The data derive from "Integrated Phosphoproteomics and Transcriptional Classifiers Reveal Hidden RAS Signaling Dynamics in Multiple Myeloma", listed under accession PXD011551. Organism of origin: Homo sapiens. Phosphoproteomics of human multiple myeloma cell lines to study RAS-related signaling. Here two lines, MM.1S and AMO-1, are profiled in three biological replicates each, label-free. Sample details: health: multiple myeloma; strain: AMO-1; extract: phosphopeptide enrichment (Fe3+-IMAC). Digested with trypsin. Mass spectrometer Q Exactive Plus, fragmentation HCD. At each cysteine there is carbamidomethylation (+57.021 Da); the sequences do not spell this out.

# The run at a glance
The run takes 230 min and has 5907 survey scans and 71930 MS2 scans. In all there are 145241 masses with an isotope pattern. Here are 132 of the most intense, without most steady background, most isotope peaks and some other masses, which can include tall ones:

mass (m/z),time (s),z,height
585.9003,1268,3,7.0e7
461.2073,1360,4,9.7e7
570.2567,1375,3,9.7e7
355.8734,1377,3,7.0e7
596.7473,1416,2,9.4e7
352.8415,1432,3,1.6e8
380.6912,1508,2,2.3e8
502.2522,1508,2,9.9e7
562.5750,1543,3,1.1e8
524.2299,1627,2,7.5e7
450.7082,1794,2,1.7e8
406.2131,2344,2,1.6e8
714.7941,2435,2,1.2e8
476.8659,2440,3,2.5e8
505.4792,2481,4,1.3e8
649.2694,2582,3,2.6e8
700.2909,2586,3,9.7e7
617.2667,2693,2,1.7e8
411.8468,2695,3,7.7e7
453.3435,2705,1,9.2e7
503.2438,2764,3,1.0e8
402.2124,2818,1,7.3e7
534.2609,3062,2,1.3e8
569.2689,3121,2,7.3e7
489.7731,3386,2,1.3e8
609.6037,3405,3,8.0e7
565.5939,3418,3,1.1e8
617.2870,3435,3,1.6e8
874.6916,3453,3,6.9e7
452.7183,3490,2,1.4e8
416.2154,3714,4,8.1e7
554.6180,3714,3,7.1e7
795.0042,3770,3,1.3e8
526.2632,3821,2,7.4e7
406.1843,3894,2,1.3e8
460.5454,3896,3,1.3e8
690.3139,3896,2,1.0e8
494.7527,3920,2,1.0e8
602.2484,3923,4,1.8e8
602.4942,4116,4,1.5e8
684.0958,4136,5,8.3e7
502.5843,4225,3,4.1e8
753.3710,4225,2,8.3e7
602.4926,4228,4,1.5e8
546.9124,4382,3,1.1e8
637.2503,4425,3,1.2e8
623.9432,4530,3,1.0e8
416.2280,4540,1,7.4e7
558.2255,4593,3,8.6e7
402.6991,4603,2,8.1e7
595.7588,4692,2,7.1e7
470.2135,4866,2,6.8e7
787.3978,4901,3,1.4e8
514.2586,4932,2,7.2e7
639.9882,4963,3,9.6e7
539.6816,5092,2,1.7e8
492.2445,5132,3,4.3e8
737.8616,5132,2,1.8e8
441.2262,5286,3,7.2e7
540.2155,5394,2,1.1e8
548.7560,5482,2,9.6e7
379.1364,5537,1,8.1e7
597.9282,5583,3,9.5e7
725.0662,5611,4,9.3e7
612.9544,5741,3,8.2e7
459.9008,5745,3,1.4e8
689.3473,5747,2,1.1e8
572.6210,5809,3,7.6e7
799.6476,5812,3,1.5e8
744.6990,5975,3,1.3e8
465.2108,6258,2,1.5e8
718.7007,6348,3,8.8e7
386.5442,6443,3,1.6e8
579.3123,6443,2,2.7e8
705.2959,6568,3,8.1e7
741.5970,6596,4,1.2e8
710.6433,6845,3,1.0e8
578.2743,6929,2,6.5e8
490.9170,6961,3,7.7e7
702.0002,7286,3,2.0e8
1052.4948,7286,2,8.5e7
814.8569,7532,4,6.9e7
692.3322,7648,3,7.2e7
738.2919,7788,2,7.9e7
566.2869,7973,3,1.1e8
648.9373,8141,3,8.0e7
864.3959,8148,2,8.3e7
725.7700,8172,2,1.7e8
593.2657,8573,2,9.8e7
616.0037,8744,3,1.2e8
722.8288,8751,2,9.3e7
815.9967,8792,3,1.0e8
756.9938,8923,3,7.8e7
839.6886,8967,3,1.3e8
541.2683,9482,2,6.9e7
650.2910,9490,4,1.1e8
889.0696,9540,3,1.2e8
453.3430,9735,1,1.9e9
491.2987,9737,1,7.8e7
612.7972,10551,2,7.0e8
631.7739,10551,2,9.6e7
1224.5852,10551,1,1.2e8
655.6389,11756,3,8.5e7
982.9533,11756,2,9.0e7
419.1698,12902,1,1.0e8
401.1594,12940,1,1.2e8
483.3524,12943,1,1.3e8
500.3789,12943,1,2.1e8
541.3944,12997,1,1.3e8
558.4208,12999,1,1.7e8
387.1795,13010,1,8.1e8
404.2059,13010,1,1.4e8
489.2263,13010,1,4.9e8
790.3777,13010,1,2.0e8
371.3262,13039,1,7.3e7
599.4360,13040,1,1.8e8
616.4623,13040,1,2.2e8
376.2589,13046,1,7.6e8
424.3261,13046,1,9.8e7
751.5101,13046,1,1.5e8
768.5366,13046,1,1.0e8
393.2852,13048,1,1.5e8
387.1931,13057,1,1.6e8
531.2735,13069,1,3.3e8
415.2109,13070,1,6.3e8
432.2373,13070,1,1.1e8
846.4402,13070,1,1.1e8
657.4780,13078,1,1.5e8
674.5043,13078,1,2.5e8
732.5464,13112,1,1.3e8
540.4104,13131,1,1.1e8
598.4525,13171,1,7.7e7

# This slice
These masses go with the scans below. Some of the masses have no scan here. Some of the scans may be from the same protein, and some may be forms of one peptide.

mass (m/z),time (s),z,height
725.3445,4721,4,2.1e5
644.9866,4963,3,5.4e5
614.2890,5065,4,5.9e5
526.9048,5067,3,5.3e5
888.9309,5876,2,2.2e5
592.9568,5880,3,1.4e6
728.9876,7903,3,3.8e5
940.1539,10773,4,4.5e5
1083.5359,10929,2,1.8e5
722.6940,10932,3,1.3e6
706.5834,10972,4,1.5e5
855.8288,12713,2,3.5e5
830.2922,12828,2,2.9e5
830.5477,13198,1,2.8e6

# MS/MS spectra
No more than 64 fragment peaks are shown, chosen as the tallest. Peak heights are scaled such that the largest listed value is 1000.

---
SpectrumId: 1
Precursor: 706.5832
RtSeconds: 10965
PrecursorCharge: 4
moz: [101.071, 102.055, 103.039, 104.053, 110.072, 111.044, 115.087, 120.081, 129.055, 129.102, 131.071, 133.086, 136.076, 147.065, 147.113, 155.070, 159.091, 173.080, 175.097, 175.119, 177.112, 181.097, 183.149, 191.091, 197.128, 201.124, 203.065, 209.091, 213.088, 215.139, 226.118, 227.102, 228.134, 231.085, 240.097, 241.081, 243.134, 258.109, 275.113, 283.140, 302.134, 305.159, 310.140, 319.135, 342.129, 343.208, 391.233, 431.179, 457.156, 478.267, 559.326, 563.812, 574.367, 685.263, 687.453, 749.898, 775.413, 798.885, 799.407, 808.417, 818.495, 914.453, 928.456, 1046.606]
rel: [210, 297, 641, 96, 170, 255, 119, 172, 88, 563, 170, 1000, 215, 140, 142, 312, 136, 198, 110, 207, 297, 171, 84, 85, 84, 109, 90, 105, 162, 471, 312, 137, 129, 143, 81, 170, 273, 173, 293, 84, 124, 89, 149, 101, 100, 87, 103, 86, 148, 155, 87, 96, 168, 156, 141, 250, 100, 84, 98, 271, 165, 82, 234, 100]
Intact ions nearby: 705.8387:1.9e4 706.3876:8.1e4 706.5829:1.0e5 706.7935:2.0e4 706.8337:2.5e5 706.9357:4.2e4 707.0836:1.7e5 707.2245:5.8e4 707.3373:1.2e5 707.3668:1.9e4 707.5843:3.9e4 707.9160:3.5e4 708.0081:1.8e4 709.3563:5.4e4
Labelled peaks:
147.113	y1 +K
574.367	y5
687.453	y6 +L
818.495	y7 +M
1046.606	y9 +DI
808.417	y14++
243.134	b2 +IE
129.102	y1-H2O
799.407	y14-H2O++
914.453	y16-H3PO4++
215.139	a2
101.071	immonium Q
102.055	immonium E
104.053	immonium M
Best match: IESDVQEPT(ph)EPEDDLDIMLGNKKK (prob. 0.80); or IES(ph)DVQEPTEPEDDLDIMLGNKKK (prob. 0.10)

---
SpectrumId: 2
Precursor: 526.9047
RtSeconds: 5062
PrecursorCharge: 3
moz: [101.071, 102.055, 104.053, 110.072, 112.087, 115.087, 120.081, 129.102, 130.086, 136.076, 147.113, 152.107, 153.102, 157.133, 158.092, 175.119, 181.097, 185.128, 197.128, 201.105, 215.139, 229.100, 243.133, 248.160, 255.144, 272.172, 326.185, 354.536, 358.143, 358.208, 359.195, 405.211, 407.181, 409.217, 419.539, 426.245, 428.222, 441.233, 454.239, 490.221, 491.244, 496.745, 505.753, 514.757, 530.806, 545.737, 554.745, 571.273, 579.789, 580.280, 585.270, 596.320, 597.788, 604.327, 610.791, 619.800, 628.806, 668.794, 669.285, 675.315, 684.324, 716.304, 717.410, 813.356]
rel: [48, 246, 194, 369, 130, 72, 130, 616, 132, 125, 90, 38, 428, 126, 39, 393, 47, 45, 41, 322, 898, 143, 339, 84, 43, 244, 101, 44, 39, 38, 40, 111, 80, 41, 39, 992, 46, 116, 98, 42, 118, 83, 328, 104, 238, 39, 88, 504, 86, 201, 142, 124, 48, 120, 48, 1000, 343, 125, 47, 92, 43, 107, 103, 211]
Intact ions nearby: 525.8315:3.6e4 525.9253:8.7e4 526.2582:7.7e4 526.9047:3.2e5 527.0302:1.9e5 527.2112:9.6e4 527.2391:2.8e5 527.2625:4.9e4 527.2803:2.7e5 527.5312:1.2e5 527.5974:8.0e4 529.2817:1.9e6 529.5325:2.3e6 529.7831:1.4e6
Labelled peaks:
175.119	y1 +R
272.172	y2 +P
426.245	y4 +PG
490.221	y8++
554.745	y9++ +E
668.794	y11++ +PM
243.133	b2 +LE
158.092	y1-NH3
255.144	y2-NH3
409.217	y4-NH3
326.185	y6-H3PO4++
441.233	y8-H3PO4++
505.753	y9-H3PO4++
545.737	y9-H2O++
571.273	y10-H3PO4++
619.800	y11-H3PO4++
684.324	y12-H3PO4++
215.139	a2
201.105	internal PM-CO
229.100	internal PM
358.143	internal EPM
102.055	immonium E
104.053	immonium M
112.087	immonium R-NH3
Best match: LEPMETERS(ph)PGPR (prob. 0.95)

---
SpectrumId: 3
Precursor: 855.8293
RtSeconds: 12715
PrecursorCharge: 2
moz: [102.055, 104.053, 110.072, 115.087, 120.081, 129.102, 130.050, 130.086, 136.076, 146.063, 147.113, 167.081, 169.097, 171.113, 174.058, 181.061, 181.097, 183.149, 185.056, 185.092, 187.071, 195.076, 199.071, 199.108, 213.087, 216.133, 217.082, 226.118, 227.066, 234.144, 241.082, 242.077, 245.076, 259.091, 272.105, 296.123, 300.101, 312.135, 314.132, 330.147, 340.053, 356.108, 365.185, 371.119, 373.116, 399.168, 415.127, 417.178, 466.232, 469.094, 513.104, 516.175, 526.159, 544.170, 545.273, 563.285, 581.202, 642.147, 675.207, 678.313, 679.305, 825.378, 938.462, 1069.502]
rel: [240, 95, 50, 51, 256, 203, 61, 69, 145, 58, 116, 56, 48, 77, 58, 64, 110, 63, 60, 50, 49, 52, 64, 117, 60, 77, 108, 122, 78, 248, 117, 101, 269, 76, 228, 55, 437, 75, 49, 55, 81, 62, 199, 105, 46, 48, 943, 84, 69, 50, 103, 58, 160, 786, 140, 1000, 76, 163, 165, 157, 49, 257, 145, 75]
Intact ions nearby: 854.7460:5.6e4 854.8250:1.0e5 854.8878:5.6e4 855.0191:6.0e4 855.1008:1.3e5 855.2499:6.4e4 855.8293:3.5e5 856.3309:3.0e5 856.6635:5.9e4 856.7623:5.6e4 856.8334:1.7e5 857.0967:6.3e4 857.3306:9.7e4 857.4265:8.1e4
Labelled peaks:
147.113	y1 +K
234.144	y2 +S
365.185	y3 +M
466.232	y4 +T
563.285	y5 +P
678.313	y6 +D
825.378	y7 +F
938.462	y8 +I
1069.502	y9 +M
174.058	b1 +(ac)-M
513.104	b4 +S(ph)GD
642.147	b5 +E
129.102	y1-H2O
130.086	y1-NH3
216.133	y2-H2O
545.273	y5-H2O
300.101	b3-H3PO4
415.127	b4-H3PO4
544.170	b5-H3PO4
675.207	b6-H3PO4
146.063	a1
171.113	internal PT-CO
181.097	internal PT-H2O
185.092	internal DP-CO
199.108	internal PT
213.087	internal DP
217.082	internal DE-CO
227.066	internal DE-H2O
245.076	internal DE
296.123	internal DPT-H2O
312.135	internal PTM-H2O
314.132	internal DPT
330.147	internal PTM
340.053	internal S(ph)GD
417.178	internal PTMS
469.094	internal S(ph)GDE
102.055	immonium E
104.053	immonium M
120.081	immonium F
Best match: (ac)-MS(ph)GDEMIFDPTMSK (prob. 0.99)

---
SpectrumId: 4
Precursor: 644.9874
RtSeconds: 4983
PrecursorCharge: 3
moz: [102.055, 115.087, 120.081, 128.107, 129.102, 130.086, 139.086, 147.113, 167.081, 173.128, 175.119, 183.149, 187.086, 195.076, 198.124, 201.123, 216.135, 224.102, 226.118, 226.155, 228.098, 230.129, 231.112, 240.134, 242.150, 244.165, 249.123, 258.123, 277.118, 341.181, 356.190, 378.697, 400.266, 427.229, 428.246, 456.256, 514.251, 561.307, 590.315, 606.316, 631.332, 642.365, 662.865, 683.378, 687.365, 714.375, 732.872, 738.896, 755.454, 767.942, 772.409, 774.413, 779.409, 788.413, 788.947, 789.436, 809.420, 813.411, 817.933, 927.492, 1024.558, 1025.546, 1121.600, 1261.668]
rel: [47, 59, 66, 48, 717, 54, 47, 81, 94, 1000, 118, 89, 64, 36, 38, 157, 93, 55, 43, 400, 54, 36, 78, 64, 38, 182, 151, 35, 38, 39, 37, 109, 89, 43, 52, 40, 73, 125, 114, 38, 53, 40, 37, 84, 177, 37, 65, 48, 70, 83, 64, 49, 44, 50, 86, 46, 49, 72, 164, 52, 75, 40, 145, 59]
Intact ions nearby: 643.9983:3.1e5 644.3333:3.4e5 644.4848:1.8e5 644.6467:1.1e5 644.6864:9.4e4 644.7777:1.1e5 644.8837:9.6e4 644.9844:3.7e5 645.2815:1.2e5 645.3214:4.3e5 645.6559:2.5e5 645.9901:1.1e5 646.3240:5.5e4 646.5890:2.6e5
Labelled peaks:
175.119	y1 +R
400.266	y3 +PK
642.365	y5 +QN
755.454	y6 +L
927.492	y8 +GD
1024.558	y9 +P
1121.600	y10 +P
561.307	y10++
201.123	b2 +SI
427.229	y7-NH3++
1261.668	y12-H3PO4
631.332	y12-H3PO4++
738.896	y14-H3PO4++
774.413	y15-H3PO4++
817.933	y16-H3PO4++
341.181	b4-H2O
714.375	b8-H3PO4
173.128	a2
356.190	internal LQN
Best match: SISASKAS(ph)PPGDLQNPKR (prob. 0.98)

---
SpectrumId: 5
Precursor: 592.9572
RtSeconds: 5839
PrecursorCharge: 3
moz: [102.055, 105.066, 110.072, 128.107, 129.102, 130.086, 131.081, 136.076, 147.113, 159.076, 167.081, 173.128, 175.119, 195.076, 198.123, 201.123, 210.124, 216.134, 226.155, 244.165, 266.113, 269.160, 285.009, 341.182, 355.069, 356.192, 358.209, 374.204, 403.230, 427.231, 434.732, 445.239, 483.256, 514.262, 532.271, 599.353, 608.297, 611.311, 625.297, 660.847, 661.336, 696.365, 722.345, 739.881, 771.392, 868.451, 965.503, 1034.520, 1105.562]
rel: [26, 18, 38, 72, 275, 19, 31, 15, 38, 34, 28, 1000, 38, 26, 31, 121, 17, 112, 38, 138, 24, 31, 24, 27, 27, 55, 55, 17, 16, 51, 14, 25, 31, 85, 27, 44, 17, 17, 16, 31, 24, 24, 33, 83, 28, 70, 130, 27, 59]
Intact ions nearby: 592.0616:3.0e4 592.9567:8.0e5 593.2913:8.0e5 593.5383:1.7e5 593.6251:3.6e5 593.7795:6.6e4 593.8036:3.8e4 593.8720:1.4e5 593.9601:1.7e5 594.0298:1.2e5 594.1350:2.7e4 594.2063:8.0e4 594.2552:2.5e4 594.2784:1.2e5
Compared with scan 4, the neutral mass is about 156.09 Da lighter. Shared peaks include that scan's b2. Moved by the same mass, divided by the ion's charge: that scan's y6 to 599.353 (y5 here), y8 to 771.392 (y7 here), y9 to 868.451 (y8 here), y10 to 965.503 (y9 here), y10++ to 483.256 (y9++ here).
Labelled peaks:
147.113	y1 +K
244.165	y2 +P
358.209	y3 +N
599.353	y5 +LQ
771.392	y7 +GD
868.451	y8 +P
434.732	y8++
965.503	y9 +P
483.256	y9++
201.123	b2 +SI
129.102	y1-H2O
130.086	y1-NH3
226.155	y2-H2O
696.365	y6-H2O
1034.520	y10-H3PO4
1105.562	y11-H3PO4
660.847	y13-H3PO4++
739.881	y15-H3PO4++
341.182	b4-H2O
661.336	b14-H3PO4++
173.128	a2
131.081	internal SA-CO
159.076	internal SA
198.123	internal SK-H2O
216.134	internal SK
356.192	internal LQN
374.204	internal SASK
625.297	internal PGDLQN
Best match: SISASKAS(ph)PPGDLQNPK (prob. 0.98)

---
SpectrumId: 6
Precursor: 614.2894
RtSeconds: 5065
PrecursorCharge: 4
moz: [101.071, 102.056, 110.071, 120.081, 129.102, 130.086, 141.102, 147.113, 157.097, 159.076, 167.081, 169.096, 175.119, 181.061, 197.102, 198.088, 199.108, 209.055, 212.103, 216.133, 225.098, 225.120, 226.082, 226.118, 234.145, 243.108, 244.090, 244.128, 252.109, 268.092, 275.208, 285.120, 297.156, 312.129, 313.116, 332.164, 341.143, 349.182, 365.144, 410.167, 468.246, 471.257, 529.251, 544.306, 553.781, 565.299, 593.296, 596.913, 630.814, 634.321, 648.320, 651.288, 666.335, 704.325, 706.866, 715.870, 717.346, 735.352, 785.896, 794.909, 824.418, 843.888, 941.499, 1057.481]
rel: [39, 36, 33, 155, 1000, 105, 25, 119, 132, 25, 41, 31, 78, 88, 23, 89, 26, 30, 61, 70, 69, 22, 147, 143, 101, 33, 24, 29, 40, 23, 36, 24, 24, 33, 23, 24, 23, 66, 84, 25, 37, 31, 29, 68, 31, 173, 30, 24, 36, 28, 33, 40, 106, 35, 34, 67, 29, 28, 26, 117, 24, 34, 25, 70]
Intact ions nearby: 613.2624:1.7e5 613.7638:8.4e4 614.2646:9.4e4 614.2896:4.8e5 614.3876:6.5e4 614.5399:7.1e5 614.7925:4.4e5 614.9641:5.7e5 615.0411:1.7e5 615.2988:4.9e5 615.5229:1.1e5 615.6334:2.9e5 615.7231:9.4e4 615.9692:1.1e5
Labelled peaks:
147.113	y1 +K
234.145	y2 +S
468.246	y4 +SF
565.299	y5 +P
651.288	y11++
243.108	b2 +QN
129.102	y1-H2O
130.086	y1-NH3
216.133	y2-H2O
226.118	y4-NH3++
634.321	y6-H3PO4
715.870	y13-H3PO4++
225.098	b2-H2O
226.082	b2-NH3
312.129	b3-H2O
313.116	b3-NH3
410.167	b4-NH3
101.071	a1
341.143	internal PNE
102.056	immonium E
120.081	immonium F
Best match: QNSPAGNKENIKPNETS(ph)PSFSK (prob. 0.80); or QNSPAGNKENIKPNET(ph)SPSFSK (prob. 0.05)

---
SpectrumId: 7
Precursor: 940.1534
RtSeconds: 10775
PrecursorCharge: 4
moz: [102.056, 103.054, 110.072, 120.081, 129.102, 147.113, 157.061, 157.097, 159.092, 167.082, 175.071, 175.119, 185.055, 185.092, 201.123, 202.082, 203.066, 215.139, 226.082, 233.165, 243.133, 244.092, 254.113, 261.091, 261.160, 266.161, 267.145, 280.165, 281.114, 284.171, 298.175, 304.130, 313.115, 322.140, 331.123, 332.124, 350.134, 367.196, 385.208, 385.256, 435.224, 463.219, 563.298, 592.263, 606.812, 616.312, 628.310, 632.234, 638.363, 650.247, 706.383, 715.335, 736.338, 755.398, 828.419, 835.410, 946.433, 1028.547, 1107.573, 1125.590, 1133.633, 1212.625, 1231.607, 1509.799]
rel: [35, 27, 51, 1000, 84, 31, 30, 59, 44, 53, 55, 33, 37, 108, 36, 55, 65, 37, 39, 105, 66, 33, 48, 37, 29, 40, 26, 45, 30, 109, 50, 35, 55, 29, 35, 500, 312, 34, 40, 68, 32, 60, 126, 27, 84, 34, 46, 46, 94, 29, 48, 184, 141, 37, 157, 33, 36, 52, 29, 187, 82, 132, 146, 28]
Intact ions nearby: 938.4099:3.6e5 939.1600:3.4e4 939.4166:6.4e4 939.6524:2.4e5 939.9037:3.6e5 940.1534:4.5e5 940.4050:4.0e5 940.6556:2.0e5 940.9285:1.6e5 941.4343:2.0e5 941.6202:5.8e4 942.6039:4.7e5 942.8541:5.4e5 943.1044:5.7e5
Labelled peaks:
147.113	y1 +K
284.171	y2 +H
628.310	y5 +NTE
715.335	y6 +S
828.419	y7 +L
1028.547	y9 +SI
1125.590	y10 +P
563.298	y10++
1212.625	y11 +S
606.812	y11++
1509.799	y14 +PSI
755.398	y14++
203.066	b2 +DS
350.134	b3 +F
463.219	b4 +I
592.263	b5 +E
129.102	y1-H2O
266.161	y2-H2O
267.145	y2-NH3
1107.573	y10-H2O
185.055	b2-H2O
332.124	b3-H2O
175.071	a2
322.140	a3
435.224	a4
157.097	internal PS-CO
167.082	internal PS-H2O
185.092	internal PS
201.123	internal SI
202.082	internal SN
215.139	internal IE-CO
226.082	internal EN-H2O
233.165	internal FI-CO
243.133	internal IE
244.092	internal EN
261.160	internal FI
280.165	internal PSI-H2O
298.175	internal PSI
385.208	internal PSIS
102.056	immonium E
110.072	immonium H
120.081	immonium F
Best match: DSFIENS(ph)SSNCTSGSSKPNS(ph)PSISPSILSNTEHK isolated at M+2 (prob. 0.10); or DSFIENSSSNCTSGSS(ph)KPNS(ph)PSISPSILSNTEHK isolated at M+2 (prob. 0.10); or DSFIENSS(ph)SNCTSGSSKPNS(ph)PSISPSILSNTEHK isolated at M+2 (prob. 0.10); or DSFIENSSS(ph)NCTSGSSKPNS(ph)PSISPSILSNTEHK isolated at M+2 (prob. 0.05); or something else (prob. 0.65)

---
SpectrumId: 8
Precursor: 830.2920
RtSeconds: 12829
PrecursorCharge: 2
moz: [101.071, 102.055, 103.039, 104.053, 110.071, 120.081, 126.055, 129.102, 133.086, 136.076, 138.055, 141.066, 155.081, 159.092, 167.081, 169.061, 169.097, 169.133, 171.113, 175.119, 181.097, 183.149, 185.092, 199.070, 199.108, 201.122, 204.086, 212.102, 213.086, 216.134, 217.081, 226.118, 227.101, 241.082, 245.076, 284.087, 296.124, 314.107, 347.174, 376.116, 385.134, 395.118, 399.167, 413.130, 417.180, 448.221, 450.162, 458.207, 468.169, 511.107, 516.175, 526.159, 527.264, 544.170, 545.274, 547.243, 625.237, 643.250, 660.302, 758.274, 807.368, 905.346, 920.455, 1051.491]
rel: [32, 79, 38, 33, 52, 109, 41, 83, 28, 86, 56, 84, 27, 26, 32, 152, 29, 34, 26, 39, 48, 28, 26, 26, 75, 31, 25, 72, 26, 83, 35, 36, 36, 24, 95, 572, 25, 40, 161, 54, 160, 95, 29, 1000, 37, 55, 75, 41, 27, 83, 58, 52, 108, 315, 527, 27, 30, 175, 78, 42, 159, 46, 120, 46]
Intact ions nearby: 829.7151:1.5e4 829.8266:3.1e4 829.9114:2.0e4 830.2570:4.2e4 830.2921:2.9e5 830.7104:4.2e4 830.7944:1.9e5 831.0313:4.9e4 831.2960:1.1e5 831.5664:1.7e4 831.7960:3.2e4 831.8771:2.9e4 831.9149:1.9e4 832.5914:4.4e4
Labelled peaks:
314.107	y2 +S(ph)K
643.250	y5 +PTM
758.274	y6 +D
905.346	y7 +F
511.107	b4
129.102	y1-H2O
216.134	y2-H3PO4
347.174	y3-H3PO4
448.221	y4-H3PO4
545.274	y5-H3PO4
625.237	y5-H2O
660.302	y6-H3PO4
807.368	y7-H3PO4
920.455	y8-H3PO4
1051.491	y9-H3PO4
169.061	b2-H3PO4
284.087	b3-H3PO4
413.130	b4-H3PO4
544.170	b5-H3PO4
171.113	internal PT-CO
181.097	internal PT-H2O
185.092	internal DP-CO
199.108	internal PT
213.086	internal DP
217.081	internal DE-CO
245.076	internal DE
376.116	internal DEM
102.055	immonium E
104.053	immonium M
120.081	immonium F
Best match: (ac)-S(ph)GDEMIFDPTMS(ph)K (prob. 0.99)

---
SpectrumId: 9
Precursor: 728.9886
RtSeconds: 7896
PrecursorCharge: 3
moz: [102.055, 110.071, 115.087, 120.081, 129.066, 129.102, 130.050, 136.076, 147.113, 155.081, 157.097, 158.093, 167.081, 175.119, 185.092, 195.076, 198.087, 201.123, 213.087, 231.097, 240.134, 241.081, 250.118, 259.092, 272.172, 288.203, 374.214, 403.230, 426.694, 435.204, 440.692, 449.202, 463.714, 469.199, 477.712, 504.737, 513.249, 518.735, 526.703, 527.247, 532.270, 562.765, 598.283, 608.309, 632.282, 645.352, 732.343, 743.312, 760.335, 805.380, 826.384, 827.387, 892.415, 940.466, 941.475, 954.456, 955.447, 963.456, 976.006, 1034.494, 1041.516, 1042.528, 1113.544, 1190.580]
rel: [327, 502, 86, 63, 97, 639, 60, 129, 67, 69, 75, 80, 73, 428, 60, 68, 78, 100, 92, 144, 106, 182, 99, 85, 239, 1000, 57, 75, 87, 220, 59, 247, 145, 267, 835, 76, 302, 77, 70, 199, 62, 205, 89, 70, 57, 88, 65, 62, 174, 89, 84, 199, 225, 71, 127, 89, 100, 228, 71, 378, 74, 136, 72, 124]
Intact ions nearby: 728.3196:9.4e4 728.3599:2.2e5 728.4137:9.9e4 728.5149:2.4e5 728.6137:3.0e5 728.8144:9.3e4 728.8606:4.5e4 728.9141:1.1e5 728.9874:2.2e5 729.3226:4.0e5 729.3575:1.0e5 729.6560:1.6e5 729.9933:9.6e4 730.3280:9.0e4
Labelled peaks:
175.119	y1 +R
288.203	y2 +L
403.230	y3 +D
532.270	y4 +E
645.352	y5 +L
805.380	y6 +C
892.415	y7 +S
963.456	y8 +A
1034.494	y9 +A
1190.580	y11 +GV
526.703	b8++
158.093	y1-NH3
632.282	b5-H3PO4
760.335	b6-H3PO4
449.202	b7-H3PO4++
477.712	b8-H3PO4++
527.247	b9-H3PO4++
562.765	b10-H3PO4++
598.283	b11-H3PO4++
250.118	a2
129.102	internal GV-CO
157.097	internal GV
102.055	immonium E
110.071	immonium H
136.076	immonium Y
Best match: NYS(ph)REQHGVAASCLEDLR (prob. 0.99)

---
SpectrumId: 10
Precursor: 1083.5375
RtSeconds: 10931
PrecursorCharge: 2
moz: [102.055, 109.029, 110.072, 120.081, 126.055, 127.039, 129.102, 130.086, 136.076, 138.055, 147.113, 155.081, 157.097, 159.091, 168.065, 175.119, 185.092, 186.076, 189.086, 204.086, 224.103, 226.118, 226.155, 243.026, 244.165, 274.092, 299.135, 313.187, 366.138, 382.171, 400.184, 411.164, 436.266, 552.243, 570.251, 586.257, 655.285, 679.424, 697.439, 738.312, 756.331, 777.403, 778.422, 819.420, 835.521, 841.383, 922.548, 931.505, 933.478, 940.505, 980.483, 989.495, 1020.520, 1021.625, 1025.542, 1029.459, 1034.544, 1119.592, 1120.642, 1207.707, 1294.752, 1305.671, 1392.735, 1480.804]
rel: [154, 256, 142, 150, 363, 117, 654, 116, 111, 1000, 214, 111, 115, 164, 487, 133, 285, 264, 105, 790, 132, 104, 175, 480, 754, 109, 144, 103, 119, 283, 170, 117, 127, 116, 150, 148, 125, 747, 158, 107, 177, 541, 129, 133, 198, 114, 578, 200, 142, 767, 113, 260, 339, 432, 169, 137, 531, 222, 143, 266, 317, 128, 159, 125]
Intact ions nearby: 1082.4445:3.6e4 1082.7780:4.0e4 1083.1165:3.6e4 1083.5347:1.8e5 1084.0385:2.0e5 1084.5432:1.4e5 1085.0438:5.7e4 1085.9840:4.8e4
Labelled peaks:
147.113	y1 +K
244.165	y2 +P
411.164	y3 +S(ph)
777.403	y6 +PRL
1020.520	y9 +SGV
1119.592	y10 +V
1392.735	y13 +SSV
989.495	y19++
189.086	b2 +TS
129.102	y1-H2O
130.086	y1-NH3
226.155	y2-H2O
313.187	y3-H3PO4
679.424	y6-H3PO4
835.521	y8-H3PO4
922.548	y9-H3PO4
1021.625	y10-H3PO4
1207.707	y12-H3PO4
1294.752	y13-H3PO4
940.505	y19-H3PO4++
980.483	y19-H2O++
570.251	b7-H2O
756.331	b8-H2O
1029.459	b11-H2O
1034.544	prec-H3PO4++
157.097	internal GV
185.092	internal SP
299.135	internal PSGG
400.184	internal PSGGT
159.091	immonium W
Best match: TSPSGGTWSSVVSGVPRLS(ph)PK (prob. 0.99)

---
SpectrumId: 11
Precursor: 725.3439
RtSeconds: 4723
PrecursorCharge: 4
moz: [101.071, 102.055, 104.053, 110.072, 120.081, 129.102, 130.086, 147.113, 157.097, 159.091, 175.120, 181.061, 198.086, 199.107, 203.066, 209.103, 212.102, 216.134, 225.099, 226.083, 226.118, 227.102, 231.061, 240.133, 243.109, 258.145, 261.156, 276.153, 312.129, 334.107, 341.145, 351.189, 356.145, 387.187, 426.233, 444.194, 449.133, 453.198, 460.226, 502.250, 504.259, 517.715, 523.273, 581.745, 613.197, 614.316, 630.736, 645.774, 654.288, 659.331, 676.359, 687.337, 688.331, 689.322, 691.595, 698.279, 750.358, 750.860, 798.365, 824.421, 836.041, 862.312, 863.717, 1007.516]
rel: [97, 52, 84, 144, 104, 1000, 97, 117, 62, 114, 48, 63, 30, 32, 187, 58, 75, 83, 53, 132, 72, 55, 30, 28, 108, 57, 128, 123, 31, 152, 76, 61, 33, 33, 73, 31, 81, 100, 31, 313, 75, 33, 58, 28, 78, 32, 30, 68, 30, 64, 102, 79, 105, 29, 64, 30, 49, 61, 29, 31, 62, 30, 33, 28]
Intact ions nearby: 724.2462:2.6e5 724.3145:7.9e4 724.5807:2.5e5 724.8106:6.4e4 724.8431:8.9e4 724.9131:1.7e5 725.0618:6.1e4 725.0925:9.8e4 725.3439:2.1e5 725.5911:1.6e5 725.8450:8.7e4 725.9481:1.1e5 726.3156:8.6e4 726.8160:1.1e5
Labelled peaks:
147.113	y1 +K
261.156	y2 +N
676.359	y6
1007.516	y9 +PSF
504.259	y9++
243.109	b2 +QN
129.102	y1-H2O
130.086	y1-NH3
659.331	y6-NH3
225.099	b2-H2O
226.083	b2-NH3
312.129	b3-H3PO4
101.071	a1
226.118	internal PAG
341.145	internal PNE
102.055	immonium E
120.081	immonium F
Best match: QNS(ph)PAGNKENIKPNETSPSFSKAENK isolated at M+2 (prob. 0.35); or QNSPAGNKENIKPNETS(ph)PSFSKAENK isolated at M+2 (prob. 0.20); or something else (prob. 0.45)

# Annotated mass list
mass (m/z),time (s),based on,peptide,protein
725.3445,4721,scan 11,QNS(ph)PAGNKENIKPNETSPSFSKAENK isolated at M+2 (only a guess),"ATXN2, if the peptide is right"
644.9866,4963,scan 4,SISASKAS(ph)PPGDLQNPKR,DFFA
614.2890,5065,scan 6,QNSPAGNKENIKPNETS(ph)PSFSK (site uncertain),ATXN2
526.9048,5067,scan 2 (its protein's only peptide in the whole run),LEPMETERS(ph)PGPR,ZNF263 (rests on one peptide)
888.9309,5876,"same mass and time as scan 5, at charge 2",SISASKAS(ph)PPGDLQNPK,DFFA
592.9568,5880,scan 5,SISASKAS(ph)PPGDLQNPK,DFFA
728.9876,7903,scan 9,NYS(ph)REQHGVAASCLEDLR,DFFA
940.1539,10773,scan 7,DSFIENS(ph)SSNCTSGSSKPNS(ph)PSISPSILSNTEHK isolated at M+2 (only a guess),"ATXN2, if the peptide is right"
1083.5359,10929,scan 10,TSPSGGTWSSVVSGVPRLS(ph)PK,ATXN2
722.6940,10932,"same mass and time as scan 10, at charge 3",TSPSGGTWSSVVSGVPRLS(ph)PK,ATXN2
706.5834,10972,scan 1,IESDVQEPT(ph)EPEDDLDIMLGNKKK (site uncertain),EIF2S2
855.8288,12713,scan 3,(ac)-MS(ph)GDEMIFDPTMSK,EIF2S2
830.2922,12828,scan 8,(ac)-S(ph)GDEMIFDPTMS(ph)K,EIF2S2
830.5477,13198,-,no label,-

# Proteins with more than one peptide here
- Scans 1, 3 and 8: 3 peptides of Eukaryotic translation initiation factor 2 subunit 2 (EIF2S2, P20042). These scans cover residues 1-14 and 103-126 of its 333 residues.
- Scans 4, 5 and 9: 3 peptides of DNA fragmentation factor subunit alpha (DFFA, O00273). These scans cover residues 26-43 and 308-325 of its 331 residues.
- Scans 6 and 10: 2 peptides of Ataxin-2 (ATXN2, Q99700). These scans cover residues 666-686 and 756-777 of its 1313 residues. Scans 7 and 11 may belong here too.